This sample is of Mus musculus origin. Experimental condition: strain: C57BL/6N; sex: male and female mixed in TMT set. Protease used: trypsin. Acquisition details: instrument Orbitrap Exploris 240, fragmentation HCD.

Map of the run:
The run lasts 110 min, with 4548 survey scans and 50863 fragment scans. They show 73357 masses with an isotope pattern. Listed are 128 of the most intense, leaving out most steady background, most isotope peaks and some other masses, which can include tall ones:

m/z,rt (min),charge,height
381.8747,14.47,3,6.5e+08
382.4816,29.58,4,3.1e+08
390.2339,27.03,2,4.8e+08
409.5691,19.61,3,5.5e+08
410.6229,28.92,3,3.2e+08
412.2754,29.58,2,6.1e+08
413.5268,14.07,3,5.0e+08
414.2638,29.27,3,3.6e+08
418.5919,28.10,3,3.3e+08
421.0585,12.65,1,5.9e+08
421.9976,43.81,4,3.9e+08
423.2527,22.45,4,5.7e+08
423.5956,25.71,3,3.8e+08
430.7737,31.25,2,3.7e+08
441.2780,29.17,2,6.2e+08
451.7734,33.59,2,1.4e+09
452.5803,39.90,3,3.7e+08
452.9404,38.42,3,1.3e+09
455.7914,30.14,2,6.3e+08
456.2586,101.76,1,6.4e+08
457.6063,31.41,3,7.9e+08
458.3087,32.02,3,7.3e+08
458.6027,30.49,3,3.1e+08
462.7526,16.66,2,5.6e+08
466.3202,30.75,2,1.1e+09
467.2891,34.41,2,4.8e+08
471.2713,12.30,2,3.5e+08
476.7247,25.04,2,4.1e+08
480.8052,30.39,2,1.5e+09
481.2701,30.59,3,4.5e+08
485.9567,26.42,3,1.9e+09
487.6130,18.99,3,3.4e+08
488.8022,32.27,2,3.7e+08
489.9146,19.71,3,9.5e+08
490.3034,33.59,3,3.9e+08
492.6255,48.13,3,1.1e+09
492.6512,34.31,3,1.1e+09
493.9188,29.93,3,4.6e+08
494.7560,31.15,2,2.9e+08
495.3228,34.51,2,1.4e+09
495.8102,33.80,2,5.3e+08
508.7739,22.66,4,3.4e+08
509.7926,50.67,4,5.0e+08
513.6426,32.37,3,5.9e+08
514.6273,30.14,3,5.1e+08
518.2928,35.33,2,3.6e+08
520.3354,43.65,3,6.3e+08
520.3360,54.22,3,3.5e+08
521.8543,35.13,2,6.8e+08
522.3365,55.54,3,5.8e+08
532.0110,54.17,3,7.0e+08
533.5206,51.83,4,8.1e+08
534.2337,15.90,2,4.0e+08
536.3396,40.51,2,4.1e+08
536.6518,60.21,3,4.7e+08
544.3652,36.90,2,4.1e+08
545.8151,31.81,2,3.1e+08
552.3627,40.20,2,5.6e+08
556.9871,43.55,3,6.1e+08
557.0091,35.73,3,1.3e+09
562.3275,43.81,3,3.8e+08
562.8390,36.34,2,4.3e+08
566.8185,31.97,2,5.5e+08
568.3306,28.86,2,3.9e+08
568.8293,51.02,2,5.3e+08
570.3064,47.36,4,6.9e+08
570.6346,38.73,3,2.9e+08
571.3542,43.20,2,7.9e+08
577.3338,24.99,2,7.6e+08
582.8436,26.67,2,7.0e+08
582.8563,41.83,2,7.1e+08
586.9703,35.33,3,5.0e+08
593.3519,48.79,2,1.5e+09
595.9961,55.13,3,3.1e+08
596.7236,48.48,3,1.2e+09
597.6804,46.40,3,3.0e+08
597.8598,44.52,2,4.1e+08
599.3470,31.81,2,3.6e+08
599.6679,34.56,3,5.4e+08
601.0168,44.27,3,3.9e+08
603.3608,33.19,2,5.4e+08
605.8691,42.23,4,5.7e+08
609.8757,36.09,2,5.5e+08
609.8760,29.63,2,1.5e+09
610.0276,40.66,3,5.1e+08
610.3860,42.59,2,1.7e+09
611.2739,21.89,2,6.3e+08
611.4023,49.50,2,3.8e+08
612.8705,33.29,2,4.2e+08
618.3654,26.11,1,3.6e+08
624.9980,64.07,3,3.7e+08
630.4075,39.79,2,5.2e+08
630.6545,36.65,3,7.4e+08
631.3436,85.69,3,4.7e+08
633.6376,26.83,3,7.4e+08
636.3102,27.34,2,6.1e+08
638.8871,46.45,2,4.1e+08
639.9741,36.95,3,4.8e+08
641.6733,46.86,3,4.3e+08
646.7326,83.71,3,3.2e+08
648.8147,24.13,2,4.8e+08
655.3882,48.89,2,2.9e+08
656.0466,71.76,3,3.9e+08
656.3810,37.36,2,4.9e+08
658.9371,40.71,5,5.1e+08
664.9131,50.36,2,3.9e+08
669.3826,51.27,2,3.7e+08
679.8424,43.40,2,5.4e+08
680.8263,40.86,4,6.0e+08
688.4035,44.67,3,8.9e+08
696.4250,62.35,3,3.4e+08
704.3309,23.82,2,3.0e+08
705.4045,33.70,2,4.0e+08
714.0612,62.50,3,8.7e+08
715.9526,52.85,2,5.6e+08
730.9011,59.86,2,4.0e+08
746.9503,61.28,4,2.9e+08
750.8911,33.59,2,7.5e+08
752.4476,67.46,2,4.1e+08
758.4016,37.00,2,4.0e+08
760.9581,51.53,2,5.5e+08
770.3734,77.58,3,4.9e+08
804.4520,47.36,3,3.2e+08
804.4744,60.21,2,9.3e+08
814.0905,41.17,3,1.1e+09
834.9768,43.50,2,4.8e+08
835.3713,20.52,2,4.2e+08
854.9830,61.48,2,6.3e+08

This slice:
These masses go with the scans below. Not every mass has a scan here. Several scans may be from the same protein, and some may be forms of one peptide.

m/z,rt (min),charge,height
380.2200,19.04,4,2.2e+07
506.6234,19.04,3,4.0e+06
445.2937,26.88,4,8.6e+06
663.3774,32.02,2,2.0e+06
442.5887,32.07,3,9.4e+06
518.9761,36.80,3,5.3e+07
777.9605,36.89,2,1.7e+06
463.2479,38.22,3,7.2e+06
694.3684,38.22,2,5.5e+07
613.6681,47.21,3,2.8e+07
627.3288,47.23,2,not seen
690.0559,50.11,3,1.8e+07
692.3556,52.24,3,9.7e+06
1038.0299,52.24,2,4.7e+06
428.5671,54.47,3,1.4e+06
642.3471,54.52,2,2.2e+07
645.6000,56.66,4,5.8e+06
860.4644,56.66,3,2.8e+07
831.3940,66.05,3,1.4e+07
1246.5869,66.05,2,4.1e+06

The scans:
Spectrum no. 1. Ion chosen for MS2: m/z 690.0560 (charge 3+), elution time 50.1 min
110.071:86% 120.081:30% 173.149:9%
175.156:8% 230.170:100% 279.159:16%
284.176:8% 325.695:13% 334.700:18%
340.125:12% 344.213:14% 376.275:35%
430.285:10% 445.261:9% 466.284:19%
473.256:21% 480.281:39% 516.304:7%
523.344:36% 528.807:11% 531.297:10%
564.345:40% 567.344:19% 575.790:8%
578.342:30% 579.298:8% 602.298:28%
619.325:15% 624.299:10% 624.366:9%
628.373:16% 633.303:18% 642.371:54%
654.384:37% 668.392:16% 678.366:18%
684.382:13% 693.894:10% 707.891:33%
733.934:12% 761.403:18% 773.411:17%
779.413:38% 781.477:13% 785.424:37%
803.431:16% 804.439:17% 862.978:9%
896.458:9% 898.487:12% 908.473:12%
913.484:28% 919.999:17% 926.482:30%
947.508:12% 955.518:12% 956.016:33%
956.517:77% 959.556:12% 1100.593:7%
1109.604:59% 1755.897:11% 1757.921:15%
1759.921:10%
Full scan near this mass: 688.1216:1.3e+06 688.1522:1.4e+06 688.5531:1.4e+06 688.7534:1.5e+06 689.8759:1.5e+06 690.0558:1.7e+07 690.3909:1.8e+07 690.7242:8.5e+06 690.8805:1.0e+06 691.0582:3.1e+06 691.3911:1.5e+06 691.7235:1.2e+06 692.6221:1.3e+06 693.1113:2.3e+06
Peak identities:
imm(F): 120.081
tag ion: 230.170
b1: 344.213
y1: 376.275
a2: 445.261
b2: 473.256
b4^2: 480.281
y2: 523.344
b5^2: 528.807
b6^2: 578.342
b3: 602.298
b7^2: 642.371
y3: 654.384
prec-17^3: 684.382
b8^2: 707.891
y8^2: 733.934
b9^2: 773.411
y4: 785.424
y10^2: 862.978
y5-17: 896.458
y5: 913.484
b4: 959.556
y7: 1109.604
Peptide candidates:
  [+229.1629]-NEEK[+229.1629]PVQMMFK[+229.1629], firm, 99%

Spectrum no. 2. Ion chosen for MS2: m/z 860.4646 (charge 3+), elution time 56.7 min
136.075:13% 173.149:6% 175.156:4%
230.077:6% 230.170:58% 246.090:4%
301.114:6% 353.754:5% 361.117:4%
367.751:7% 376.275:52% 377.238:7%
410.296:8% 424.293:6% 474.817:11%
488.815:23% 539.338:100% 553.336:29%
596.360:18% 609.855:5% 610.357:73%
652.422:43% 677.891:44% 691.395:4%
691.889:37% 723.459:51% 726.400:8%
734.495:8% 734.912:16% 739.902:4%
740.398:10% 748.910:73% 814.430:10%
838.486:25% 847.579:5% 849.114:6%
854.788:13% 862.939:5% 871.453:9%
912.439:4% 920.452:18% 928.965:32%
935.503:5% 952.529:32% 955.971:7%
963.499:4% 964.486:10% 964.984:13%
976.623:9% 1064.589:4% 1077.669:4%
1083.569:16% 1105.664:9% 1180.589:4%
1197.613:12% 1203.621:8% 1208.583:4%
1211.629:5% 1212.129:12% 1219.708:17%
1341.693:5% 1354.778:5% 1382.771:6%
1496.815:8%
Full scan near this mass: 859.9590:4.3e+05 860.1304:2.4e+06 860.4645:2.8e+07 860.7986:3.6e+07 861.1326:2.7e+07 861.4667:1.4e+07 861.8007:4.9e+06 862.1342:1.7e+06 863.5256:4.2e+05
Peak identities:
imm(Y): 136.075
internal ND: 230.077
tag ion: 230.170
internal NM: 246.090
internal NDA: 301.114
internal MND: 361.117
b2^2: 367.751
y1: 376.275
b1: 377.238
b3^2: 424.293
b4^2: 488.815
y2: 539.338
b5^2: 553.336
b6^2: 610.357
y3: 652.422
b7^2: 691.889
y4: 723.459
b2: 734.495
b8-18^2: 739.902
b8-17^2: 740.398
b8^2: 748.910
b9^2: 814.430
y5: 838.486
b3: 847.579
prec-17^3: 854.788
b10-17^2: 862.939
b10^2: 871.453
b11-17^2: 920.452
b11^2: 928.965
y6-17: 935.503
y6: 952.529
b12-17^2: 955.971
b12^2: 964.486
b12^2 isotope: 964.984
b4: 976.623
a5: 1077.669
y7: 1083.569
b5: 1105.664
y8-17: 1180.589
y8: 1197.613
b6: 1219.708
a7: 1354.778
b7: 1382.771
b8: 1496.815
Peptide candidates:
  [+229.1629]-FK[+229.1629]LEENYNMNDALYK[+229.1629], firm, 99%

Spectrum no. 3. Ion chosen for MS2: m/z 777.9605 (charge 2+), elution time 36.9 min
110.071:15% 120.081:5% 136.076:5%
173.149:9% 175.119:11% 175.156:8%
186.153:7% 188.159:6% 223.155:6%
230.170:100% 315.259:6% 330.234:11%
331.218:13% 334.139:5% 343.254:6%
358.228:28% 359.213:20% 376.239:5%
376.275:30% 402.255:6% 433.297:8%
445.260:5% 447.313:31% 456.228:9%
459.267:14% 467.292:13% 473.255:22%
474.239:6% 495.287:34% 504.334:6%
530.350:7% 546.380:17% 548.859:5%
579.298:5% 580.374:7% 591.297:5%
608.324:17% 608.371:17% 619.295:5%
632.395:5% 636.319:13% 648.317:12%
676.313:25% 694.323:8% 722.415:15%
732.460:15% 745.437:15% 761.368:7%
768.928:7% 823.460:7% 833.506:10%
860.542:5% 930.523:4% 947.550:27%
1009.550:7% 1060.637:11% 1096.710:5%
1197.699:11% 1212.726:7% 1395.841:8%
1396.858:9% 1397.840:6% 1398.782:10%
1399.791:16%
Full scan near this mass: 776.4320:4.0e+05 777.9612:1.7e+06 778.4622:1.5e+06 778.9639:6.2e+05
Peak identities:
imm(H): 110.071
tag ion: 230.170
a1: 330.234
b1: 358.228
y1: 376.275
y2: 447.313
a2: 467.292
b2: 495.287
y3: 546.380
a3: 580.374
b3: 608.371
b4: 722.415
y4: 732.460
b5: 823.460
y5: 833.506
y6-17: 930.523
y6: 947.550
b6: 1009.550
y7: 1060.637
y8: 1197.699
Peptide candidates:
  [+229.1629]-QHINTWVAK[+229.1629], firm, 99%

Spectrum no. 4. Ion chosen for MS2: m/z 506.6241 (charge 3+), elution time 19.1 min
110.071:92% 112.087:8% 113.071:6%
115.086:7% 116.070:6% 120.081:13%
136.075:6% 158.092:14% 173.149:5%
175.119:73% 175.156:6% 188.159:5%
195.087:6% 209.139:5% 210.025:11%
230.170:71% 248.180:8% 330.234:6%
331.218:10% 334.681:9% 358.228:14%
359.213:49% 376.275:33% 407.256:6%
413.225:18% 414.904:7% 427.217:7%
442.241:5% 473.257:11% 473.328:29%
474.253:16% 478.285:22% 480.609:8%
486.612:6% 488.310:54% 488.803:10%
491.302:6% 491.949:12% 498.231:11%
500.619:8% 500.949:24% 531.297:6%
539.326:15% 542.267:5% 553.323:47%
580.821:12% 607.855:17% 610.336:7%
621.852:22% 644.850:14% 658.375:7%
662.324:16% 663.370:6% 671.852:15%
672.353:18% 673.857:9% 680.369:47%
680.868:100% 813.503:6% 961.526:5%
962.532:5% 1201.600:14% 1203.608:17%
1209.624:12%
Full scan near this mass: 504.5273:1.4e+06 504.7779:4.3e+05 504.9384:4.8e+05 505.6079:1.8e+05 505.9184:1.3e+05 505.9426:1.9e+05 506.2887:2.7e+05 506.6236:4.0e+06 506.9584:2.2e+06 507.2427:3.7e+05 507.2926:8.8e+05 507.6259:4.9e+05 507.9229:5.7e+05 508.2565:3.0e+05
Peak identities:
imm(H): 110.071
imm(R-17): 112.087
imm(F): 120.081
y1-17: 158.092
y1: 175.119
tag ion: 230.170
a1: 330.234
b1: 358.228
y3: 413.225
b4^2: 488.803
prec-18^3: 500.619
prec-17^3: 500.949
y4: 542.267
b5^2: 553.323
y7^2: 580.821
b6^2: 621.852
b7-18^2: 663.370
Peptide candidates:
  [+229.1629]-QFNK[+229.1629]EHTR, firm, 99%

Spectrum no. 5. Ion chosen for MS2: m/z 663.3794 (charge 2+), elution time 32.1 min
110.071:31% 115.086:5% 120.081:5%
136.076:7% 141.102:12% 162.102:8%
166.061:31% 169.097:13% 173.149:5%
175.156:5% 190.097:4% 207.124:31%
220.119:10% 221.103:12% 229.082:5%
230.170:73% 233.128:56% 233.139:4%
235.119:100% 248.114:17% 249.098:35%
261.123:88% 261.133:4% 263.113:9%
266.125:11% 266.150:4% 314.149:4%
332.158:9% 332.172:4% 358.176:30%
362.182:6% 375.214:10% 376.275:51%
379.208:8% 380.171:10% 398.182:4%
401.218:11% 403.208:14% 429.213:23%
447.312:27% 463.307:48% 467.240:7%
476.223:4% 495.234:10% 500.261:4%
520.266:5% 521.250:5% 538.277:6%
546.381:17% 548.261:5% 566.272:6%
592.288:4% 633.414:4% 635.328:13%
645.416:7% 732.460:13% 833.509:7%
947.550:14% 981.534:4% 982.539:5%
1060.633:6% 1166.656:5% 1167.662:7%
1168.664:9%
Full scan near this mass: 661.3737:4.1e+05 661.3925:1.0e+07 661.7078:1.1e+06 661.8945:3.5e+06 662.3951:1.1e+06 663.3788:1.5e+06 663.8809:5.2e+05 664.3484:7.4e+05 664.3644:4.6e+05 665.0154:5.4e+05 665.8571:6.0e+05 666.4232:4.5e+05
Against scan 3, the neutral mass is about 229.16 Da lighter. Recurring here: scan 3's y1, y2, y3, y4, y5, y6 and y7. Shifted by that mass: scan 3's b2 to 266.125, b3 to 379.208.
Peak identities:
imm(H): 110.071
tag ion: 230.170
b2-18: 248.114
b2-17: 249.098
b2: 266.125
b3-17: 362.182
y1: 376.275
b3: 379.208
y2: 447.312
b4-17: 476.223
y3: 546.381
y4: 732.460
y5: 833.509
y6: 947.550
y7: 1060.633
Peptide candidates:
  QHINTWVAK[+229.1629], firm, 99%

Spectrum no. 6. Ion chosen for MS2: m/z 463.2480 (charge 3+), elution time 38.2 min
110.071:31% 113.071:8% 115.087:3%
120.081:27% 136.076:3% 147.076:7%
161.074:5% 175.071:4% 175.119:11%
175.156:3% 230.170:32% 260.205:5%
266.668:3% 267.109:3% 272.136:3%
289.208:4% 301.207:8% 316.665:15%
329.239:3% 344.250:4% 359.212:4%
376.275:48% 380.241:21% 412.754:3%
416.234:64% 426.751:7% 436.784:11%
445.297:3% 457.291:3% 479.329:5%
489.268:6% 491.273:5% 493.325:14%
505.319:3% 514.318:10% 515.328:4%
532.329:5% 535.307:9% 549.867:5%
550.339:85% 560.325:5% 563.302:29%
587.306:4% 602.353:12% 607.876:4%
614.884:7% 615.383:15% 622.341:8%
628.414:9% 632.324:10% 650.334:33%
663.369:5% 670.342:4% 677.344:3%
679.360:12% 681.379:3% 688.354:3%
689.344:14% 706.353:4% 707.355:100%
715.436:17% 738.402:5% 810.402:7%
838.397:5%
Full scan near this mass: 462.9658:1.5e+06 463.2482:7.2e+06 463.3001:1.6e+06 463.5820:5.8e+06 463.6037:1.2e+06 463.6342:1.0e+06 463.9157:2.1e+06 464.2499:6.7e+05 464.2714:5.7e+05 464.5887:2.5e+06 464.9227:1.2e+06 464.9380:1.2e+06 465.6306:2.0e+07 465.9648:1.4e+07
Peak identities:
imm(F): 120.081
internal SS-28: 147.076
internal SS: 175.071
tag ion: 230.170
y3-18^2: 266.668
b1: 301.207
y1: 376.275
b2: 416.234
y2-18: 445.297
y3-18: 532.329
a3: 535.307
y3: 550.339
b3: 563.302
a4: 622.341
b4-18: 632.324
b4: 650.334
y4-18: 663.369
a5: 679.360
y4: 681.379
b5-18: 689.344
b5: 707.355
y5: 738.402
a6: 810.402
b6: 838.397
Peptide candidates:
  [+229.1629]-ADFSGMSSK[+229.1629], firm, 99%

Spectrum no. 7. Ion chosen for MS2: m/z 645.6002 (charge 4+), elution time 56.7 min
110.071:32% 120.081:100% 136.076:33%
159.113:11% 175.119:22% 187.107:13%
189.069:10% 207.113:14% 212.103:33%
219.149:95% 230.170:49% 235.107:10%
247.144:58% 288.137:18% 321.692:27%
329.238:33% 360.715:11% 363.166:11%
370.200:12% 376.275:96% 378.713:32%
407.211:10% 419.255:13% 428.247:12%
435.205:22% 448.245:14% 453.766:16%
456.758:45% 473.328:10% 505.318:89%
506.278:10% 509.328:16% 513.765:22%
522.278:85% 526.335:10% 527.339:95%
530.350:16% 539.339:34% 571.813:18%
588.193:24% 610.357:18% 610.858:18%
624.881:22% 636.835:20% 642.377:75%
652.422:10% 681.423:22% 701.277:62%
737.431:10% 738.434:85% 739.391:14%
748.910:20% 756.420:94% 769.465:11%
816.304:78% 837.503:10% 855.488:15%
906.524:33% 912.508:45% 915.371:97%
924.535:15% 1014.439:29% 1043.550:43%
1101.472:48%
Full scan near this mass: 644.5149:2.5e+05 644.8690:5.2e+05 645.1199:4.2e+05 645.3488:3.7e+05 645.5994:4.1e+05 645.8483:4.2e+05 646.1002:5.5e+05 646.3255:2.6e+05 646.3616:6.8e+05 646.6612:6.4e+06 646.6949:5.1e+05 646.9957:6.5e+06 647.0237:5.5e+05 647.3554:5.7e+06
Same neutral mass as scan 2, in a different charge state and at about the same time. Recurring here: scan 2's b6^2, b8^2, y1, y2 and y3.
Peak identities:
imm(F): 120.081
imm(Y): 136.076
tag ion: 230.170
y1: 376.275
y2: 539.339
b6^2: 610.357
b6^2 isotope: 610.858
y3: 652.422
b8^2: 748.910
Peptide candidates:
  [+229.1629]-FK[+229.1629]LEENYNMNDALYK[+229.1629], good, 90%

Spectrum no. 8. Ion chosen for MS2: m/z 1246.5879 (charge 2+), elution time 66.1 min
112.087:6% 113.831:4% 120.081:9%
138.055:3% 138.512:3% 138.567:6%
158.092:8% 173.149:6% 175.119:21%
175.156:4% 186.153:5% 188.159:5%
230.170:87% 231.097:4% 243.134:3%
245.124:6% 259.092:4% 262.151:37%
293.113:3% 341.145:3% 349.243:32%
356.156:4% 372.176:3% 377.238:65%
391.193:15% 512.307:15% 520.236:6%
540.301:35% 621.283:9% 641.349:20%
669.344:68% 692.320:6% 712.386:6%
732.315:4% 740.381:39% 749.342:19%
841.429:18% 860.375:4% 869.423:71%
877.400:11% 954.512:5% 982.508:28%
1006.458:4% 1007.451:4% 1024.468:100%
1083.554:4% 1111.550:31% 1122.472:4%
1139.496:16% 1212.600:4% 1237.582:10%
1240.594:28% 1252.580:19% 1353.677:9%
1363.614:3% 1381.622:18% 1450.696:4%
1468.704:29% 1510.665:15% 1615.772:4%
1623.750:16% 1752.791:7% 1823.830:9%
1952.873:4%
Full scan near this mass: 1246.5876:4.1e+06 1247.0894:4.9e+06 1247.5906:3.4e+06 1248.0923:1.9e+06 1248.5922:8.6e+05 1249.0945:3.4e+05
Peak identities:
imm(R-17): 112.087
imm(F): 120.081
y1-17: 158.092
y1: 175.119
tag ion: 230.170
internal TE: 231.097
internal EL: 243.134
y2-17: 245.124
internal EE: 259.092
y2: 262.151
internal YE: 293.113
a1: 349.243
internal ELE: 372.176
b1: 377.238
y3: 391.193
a2: 512.307
y4: 520.236
b2: 540.301
y5: 621.283
a3: 641.349
b3: 669.344
y6: 692.320
a4: 712.386
y7-17: 732.315
b4: 740.381
y7: 749.342
a5: 841.429
y8-17: 860.375
b5: 869.423
y8: 877.400
a6: 954.512
b6: 982.508
y9-18: 1006.458
y9-17: 1007.451
y9: 1024.468
a7: 1083.554
b7: 1111.550
y10-17: 1122.472
y10: 1139.496
a8: 1212.600
prec-18^2: 1237.582
b8: 1240.594
y11: 1252.580
b9: 1353.677
y12-18: 1363.614
y12: 1381.622
b10-18: 1450.696
b10: 1468.704
y13: 1510.665
b11: 1615.772
y14: 1623.750
y15: 1752.791
y16: 1823.830
y17: 1952.873
Peptide candidates:
  [+229.1629]-FYEAELEELDFQGATEESR, firm, 99%

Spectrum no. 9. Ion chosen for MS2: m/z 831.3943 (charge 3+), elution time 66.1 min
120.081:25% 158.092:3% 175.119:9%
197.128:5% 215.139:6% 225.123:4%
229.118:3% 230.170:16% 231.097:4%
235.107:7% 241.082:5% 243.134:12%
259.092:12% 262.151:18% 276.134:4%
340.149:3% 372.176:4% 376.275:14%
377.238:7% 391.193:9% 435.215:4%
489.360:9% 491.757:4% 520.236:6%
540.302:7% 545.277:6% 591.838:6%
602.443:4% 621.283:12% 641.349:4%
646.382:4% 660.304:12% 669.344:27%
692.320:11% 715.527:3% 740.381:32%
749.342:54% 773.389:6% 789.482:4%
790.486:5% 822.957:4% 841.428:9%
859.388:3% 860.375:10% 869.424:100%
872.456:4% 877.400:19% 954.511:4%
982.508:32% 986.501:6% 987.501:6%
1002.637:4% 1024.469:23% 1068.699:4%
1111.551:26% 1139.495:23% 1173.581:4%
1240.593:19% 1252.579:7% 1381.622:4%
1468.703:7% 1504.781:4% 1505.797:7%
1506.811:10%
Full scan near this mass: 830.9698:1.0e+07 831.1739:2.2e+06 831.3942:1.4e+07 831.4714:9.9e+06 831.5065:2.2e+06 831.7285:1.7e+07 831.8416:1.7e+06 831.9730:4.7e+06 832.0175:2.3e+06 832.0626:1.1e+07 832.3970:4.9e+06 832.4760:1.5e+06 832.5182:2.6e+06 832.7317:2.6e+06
The same neutral mass as scan 8, at another charge and at about the same time. Recurring here: scan 8's y5, y6, y7, y8, y9, y10, y11 and y12.
Peak identities:
imm(F): 120.081
y1-17: 158.092
y1: 175.119
internal EL-28: 215.139
internal EL-18: 225.123
internal LD: 229.118
tag ion: 230.170
internal TE: 231.097
internal EE-18: 241.082
internal EL: 243.134
internal EE: 259.092
y2: 262.151
internal FQ: 276.134
internal ELE: 372.176
b1: 377.238
y3: 391.193
y4: 520.236
b2: 540.302
y5: 621.283
a3: 641.349
b3: 669.344
y6: 692.320
b4: 740.381
y7: 749.342
a5: 841.428
y8-18: 859.388
y8-17: 860.375
b5: 869.424
y8: 877.400
a6: 954.511
b6: 982.508
y9: 1024.469
b7: 1111.551
y10: 1139.495
b8: 1240.593
y11: 1252.579
y12: 1381.622
b10: 1468.703
Peptide candidates:
  [+229.1629]-FYEAELEELDFQGATEESR, firm, 99%
Likely co-fragmented peptide: [+229.1629]-EADDIVNWLK[+229.1629] (2+), giving y1 376.275, y2 489.360, b3 545.277, b4 660.304, b5 773.389, y4 789.482, b6 872.456, b7 986.501

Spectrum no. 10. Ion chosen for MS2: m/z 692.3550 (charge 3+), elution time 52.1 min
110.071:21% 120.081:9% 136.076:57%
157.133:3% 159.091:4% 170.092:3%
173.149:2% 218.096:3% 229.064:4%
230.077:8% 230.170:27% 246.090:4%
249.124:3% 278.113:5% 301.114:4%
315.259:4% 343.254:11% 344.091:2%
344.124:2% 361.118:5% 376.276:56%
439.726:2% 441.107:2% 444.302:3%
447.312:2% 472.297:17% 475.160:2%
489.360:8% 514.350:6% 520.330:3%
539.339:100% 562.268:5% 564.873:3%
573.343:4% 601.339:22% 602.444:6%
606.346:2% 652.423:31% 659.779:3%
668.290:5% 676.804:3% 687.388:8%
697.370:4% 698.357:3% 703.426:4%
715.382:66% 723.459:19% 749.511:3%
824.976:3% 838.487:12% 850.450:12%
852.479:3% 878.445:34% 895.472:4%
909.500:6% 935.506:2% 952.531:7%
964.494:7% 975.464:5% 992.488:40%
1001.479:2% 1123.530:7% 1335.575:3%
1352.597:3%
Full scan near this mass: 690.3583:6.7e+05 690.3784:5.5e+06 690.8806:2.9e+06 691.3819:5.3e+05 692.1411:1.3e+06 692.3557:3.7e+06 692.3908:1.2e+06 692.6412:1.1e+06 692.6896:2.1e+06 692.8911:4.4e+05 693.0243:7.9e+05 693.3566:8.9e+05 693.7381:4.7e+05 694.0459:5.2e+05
Compared with scan 7, the neutral mass is about 504.33 Da lighter. The peaks in common include scan 7's y1, y2 and y3.
Peak identities:
imm(Y): 136.076
internal NM-28: 218.096
internal ND: 230.077
tag ion: 230.170
internal NM: 246.090
internal NY: 278.113
internal NDA: 301.114
a1: 315.259
b1: 343.254
internal MND: 361.118
y1: 376.276
a2: 444.302
b2: 472.297
internal NMND: 475.160
y2: 539.339
a3: 573.343
b3: 601.339
y3: 652.423
a4: 687.388
b4-18: 697.370
b4-17: 698.357
b4: 715.382
y4: 723.459
y5: 838.487
a5: 850.450
b5: 878.445
y6-17: 935.506
y6: 952.531
a6: 964.494
b6-17: 975.464
b6: 992.488
b7: 1123.530
b9-17: 1335.575
b9: 1352.597
Peptide candidates:
  [+229.1629]-LEENYNMNDALYK[+229.1629], firm, 99%

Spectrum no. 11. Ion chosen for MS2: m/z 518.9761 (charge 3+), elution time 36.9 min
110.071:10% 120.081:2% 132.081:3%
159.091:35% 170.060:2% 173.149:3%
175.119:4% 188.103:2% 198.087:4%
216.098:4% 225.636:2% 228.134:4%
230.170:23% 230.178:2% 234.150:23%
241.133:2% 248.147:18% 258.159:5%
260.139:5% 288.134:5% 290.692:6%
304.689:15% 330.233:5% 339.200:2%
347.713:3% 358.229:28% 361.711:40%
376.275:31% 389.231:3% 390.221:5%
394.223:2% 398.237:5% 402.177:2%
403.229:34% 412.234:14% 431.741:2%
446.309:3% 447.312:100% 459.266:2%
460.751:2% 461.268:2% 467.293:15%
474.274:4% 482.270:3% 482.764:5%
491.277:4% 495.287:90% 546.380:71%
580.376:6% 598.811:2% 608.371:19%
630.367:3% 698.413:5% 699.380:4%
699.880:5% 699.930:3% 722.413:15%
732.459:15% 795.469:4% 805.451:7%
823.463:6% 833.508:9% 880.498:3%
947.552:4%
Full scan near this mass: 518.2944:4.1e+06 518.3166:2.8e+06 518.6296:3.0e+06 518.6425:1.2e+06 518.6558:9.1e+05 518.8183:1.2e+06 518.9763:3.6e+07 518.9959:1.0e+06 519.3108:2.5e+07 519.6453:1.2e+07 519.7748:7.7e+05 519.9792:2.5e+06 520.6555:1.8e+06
The same neutral mass as scan 3, in a different charge state and at about the same time. The peaks in common include that scan's b4, b5, y1, y2, y3, y4, y5 and y6.
Peak identities:
imm(H): 110.071
imm(W): 159.091
internal NT-28: 188.103
internal NT-18: 198.087
internal NT: 216.098
internal IN: 228.134
tag ion: 230.170
b2^2: 248.147
internal TW-28: 260.139
internal TW: 288.134
b3^2: 304.689
a1: 330.233
b1: 358.229
b4^2: 361.711
y1: 376.275
internal NTW: 402.177
b5-18^2: 403.229
b5^2: 412.234
y2: 447.312
a2: 467.293
y6^2: 474.274
b2: 495.287
y3: 546.380
a3: 580.376
b3: 608.371
b4: 722.413
y4: 732.459
a5: 795.469
b5-18: 805.451
b5: 823.463
y5: 833.508
y6: 947.552
Peptide candidates:
  [+229.1629]-QHINTWVAK[+229.1629], firm, 99%

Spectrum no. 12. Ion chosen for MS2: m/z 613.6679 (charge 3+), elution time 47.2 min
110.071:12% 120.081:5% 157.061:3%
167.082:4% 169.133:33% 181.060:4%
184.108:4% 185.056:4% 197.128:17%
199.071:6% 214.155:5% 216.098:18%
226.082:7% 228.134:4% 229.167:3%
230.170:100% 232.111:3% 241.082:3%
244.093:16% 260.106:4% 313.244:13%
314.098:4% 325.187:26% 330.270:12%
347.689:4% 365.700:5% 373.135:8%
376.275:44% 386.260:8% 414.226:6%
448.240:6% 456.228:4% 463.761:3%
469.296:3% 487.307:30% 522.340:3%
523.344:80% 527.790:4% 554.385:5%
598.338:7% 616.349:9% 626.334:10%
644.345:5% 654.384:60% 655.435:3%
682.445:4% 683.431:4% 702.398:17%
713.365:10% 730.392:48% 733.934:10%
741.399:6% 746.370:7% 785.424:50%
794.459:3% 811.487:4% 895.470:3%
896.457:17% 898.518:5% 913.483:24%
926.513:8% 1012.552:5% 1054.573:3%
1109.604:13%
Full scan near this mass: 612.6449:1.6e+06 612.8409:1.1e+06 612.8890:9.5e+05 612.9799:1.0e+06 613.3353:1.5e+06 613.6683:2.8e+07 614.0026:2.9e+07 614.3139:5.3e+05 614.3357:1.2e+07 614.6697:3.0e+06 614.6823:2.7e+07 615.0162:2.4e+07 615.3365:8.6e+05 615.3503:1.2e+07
Against scan 1, the neutral mass is about 229.16 Da lighter. The peaks in common include that scan's y1, y2, y3, y4, y5, y7 and y8^2. Moved by the same mass, divided by the ion's charge: that scan's b2 to 244.093, b3 to 373.135, b4 to 730.392, b4^2 to 365.700, b5^2 to 414.226.
Peak identities:
imm(F): 120.081
internal PV-28: 169.133
internal PV: 197.128
a2: 216.098
b2-18: 226.082
internal VQ: 228.134
tag ion: 230.170
internal QM-28: 232.111
b2: 244.093
internal QM: 260.106
internal PVQ: 325.187
b4^2: 365.700
b3: 373.135
y1: 376.275
b5^2: 414.226
internal PVQM: 456.228
b6^2: 463.761
internal EK[+229.1629]-18: 469.296
internal EK[+229.1629]: 487.307
y2: 523.344
b7^2: 527.790
internal K[+229.1629]PV: 554.385
internal EEK[+229.1629]-18: 598.338
internal EEK[+229.1629]: 616.349
y3: 654.384
internal K[+229.1629]PVQ: 682.445
internal EK[+229.1629]PV: 683.431
a4: 702.398
b4-17: 713.365
b4: 730.392
y8^2: 733.934
y4: 785.424
y5-17: 896.457
a6: 898.518
y5: 913.483
b6: 926.513
y6: 1012.552
b7: 1054.573
y7: 1109.604
Peptide candidates:
  NEEK[+229.1629]PVQMMFK[+229.1629], firm, 99%

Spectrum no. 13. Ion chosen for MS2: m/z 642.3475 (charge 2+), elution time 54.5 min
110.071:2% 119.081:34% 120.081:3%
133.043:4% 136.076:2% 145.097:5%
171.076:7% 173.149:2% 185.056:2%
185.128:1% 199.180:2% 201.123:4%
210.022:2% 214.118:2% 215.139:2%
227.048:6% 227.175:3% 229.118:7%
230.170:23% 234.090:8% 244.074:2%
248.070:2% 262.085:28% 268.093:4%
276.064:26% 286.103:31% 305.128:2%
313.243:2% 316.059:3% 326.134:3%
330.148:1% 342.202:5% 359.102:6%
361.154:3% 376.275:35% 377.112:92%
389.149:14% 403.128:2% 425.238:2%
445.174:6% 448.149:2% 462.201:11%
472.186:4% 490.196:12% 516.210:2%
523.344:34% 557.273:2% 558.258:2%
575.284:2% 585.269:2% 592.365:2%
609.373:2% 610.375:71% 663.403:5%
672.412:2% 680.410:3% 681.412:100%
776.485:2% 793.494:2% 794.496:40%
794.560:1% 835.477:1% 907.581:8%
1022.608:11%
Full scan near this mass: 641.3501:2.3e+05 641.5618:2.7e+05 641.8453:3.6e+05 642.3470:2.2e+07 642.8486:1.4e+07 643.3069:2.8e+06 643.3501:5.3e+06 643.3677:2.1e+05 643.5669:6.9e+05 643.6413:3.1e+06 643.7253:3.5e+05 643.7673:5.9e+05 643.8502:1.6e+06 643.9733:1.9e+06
Peak identities:
imm(F): 120.081
imm(C(cam)): 133.043
internal LA: 185.128
internal LL-28: 199.180
internal DL-28: 201.123
internal LL: 227.175
internal DL: 229.118
tag ion: 230.170
a2: 234.090
b2-18: 244.074
internal C[+57.0215]D-28: 248.070
b2: 262.085
internal C[+57.0215]D: 276.064
internal DLL: 342.202
b3-18: 359.102
y1: 376.275
b3: 377.112
internal C[+57.0215]DL: 389.149
a4: 462.201
b4-18: 472.186
b4: 490.196
y2: 523.344
b5-18: 585.269
y3-18: 592.365
y3: 610.375
y4-18: 663.403
y4: 681.412
y5-18: 776.485
y5: 794.496
y6: 907.581
y7: 1022.608
Peptide candidates:
  TC[+57.0215]DLLASFK[+229.1629], firm, 99%

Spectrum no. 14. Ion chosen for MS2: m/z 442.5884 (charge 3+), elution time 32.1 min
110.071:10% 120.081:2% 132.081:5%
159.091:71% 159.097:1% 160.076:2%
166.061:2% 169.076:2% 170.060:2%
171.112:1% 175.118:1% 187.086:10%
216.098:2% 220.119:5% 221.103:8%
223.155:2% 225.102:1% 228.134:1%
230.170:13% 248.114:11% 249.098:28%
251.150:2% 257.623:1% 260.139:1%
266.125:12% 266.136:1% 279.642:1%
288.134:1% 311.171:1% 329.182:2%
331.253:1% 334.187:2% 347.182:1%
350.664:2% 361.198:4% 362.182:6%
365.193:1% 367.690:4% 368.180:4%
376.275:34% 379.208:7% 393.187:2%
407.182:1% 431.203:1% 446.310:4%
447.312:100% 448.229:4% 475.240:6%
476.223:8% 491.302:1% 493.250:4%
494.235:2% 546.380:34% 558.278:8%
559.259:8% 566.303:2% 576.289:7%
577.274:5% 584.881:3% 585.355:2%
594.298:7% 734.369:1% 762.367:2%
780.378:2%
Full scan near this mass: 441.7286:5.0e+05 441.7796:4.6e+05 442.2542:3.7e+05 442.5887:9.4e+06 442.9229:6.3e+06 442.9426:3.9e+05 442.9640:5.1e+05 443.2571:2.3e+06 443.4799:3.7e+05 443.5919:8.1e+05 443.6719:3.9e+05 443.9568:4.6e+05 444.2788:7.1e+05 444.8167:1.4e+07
The same neutral mass as scan 5, in a different charge state and at about the same time. Shared peaks include that scan's b2, b3, y1, y2 and y3.
Peak identities:
imm(H): 110.071
imm(W): 159.091
internal VA: 171.112
internal NT: 216.098
internal HI-28: 223.155
internal IN: 228.134
tag ion: 230.170
b2-18: 248.114
b2-17: 249.098
internal HI: 251.150
internal TW-28: 260.139
b2: 266.125
internal TW: 288.134
internal INT-18: 311.171
internal INT: 329.182
b3-18: 361.198
b3-17: 362.182
internal HIN: 365.193
y1: 376.275
b3: 379.208
y2: 447.312
b4-18: 475.240
b4-17: 476.223
b4: 493.250
y3: 546.380
a5: 566.303
b5-18: 576.289
b5-17: 577.274
b5: 594.298
b6-18: 762.367
b6: 780.378
Peptide candidates:
  QHINTWVAK[+229.1629], firm, 99%

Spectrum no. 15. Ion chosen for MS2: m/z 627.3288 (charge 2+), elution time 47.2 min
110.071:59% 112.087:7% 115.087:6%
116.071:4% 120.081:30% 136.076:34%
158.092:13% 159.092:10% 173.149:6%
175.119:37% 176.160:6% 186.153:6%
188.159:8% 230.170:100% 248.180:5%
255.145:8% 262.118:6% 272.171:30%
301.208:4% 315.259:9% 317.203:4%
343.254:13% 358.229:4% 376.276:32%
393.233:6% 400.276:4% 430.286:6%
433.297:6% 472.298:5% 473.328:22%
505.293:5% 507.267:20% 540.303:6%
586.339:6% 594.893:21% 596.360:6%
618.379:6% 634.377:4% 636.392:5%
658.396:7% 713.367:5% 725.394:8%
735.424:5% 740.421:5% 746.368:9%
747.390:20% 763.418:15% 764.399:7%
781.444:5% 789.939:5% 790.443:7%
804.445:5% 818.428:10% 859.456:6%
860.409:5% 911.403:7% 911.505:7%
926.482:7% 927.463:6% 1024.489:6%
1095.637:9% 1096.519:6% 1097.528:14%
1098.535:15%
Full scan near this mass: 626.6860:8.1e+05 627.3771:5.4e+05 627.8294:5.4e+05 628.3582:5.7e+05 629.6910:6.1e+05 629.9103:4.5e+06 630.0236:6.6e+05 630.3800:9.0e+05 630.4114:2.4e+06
Peak identities:
imm(R-17): 112.087
imm(F): 120.081
y1-17: 158.092
y1: 175.119
tag ion: 230.170
internal FGG: 262.118
a1: 315.259
b1: 343.254
b2: 400.276
y5: 507.267
b5: 747.390
b6: 818.428
y9: 911.403
Peptide candidates:
  [+229.1629]-LGMTDAFGGR, firm, 99%

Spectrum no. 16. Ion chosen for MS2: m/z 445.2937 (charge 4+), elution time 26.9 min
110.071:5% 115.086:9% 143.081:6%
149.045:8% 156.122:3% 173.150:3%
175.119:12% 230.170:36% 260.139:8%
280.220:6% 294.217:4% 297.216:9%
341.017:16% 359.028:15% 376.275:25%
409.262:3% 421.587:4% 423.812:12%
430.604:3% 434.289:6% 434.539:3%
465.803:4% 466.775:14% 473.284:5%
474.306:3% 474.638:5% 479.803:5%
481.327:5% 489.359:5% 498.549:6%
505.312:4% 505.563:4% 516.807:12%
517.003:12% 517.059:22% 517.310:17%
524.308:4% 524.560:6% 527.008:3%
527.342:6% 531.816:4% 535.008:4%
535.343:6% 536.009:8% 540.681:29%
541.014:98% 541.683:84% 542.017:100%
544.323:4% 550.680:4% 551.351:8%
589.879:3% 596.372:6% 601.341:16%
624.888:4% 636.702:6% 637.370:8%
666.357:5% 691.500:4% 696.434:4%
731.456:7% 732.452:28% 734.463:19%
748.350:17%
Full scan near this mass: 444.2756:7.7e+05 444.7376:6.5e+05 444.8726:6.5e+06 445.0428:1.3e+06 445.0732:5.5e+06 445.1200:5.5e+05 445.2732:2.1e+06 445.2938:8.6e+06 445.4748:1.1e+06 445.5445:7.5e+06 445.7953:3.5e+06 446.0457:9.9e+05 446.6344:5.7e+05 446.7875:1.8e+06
Peak identities:
tag ion: 230.170
b1^2: 294.217
y1: 376.275
b3^2: 409.262
y3^2: 423.812
b5^3: 430.604
b4^2: 466.775
y4^2: 481.327
y2: 489.359
y6^2: 596.372
Peptide candidates:
  [+229.1629]-K[+229.1629]TEDK[+229.1629]IK[+229.1629], good, 90%

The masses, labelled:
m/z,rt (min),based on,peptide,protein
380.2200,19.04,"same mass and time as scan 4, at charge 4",[+229.1629]-QFNK[+229.1629]EHTR,Serpinb6
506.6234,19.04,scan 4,[+229.1629]-QFNK[+229.1629]EHTR,Serpinb6
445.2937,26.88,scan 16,[+229.1629]-K[+229.1629]TEDK[+229.1629]IK[+229.1629],Serpinb6
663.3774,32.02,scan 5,QHINTWVAK[+229.1629],Serpinb6
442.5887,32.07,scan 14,QHINTWVAK[+229.1629],Serpinb6
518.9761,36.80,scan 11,[+229.1629]-QHINTWVAK[+229.1629],Serpinb6
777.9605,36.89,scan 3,[+229.1629]-QHINTWVAK[+229.1629],Serpinb6
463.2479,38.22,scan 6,[+229.1629]-ADFSGMSSK[+229.1629],Serpinb6
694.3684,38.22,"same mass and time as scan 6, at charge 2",[+229.1629]-ADFSGMSSK[+229.1629],Serpinb6
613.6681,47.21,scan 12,NEEK[+229.1629]PVQMMFK[+229.1629],Serpinb6
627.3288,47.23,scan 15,[+229.1629]-LGMTDAFGGR,Serpinb6
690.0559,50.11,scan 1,[+229.1629]-NEEK[+229.1629]PVQMMFK[+229.1629],Serpinb6
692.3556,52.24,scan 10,[+229.1629]-LEENYNMNDALYK[+229.1629],Serpinb6
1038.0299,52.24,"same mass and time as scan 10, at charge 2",[+229.1629]-LEENYNMNDALYK[+229.1629],Serpinb6
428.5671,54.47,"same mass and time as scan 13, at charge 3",TC[+57.0215]DLLASFK[+229.1629],Serpinb6
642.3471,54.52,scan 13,TC[+57.0215]DLLASFK[+229.1629],Serpinb6
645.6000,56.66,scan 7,[+229.1629]-FK[+229.1629]LEENYNMNDALYK[+229.1629],Serpinb6
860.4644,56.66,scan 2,[+229.1629]-FK[+229.1629]LEENYNMNDALYK[+229.1629],Serpinb6
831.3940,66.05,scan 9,[+229.1629]-FYEAELEELDFQGATEESR,Serpinb6
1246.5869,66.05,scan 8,[+229.1629]-FYEAELEELDFQGATEESR,Serpinb6

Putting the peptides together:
- Scans 1, 2, 3, 4, 5, 6, 7, 8, 9, 10, 11, 12, 13, 14, 15 and 16: 10 peptides of Serpin B6 (Serpinb6, Q60854). These scans cover residues 101-109, 115-149, 178-185, 194-204 and 276-309 of its 378 residues.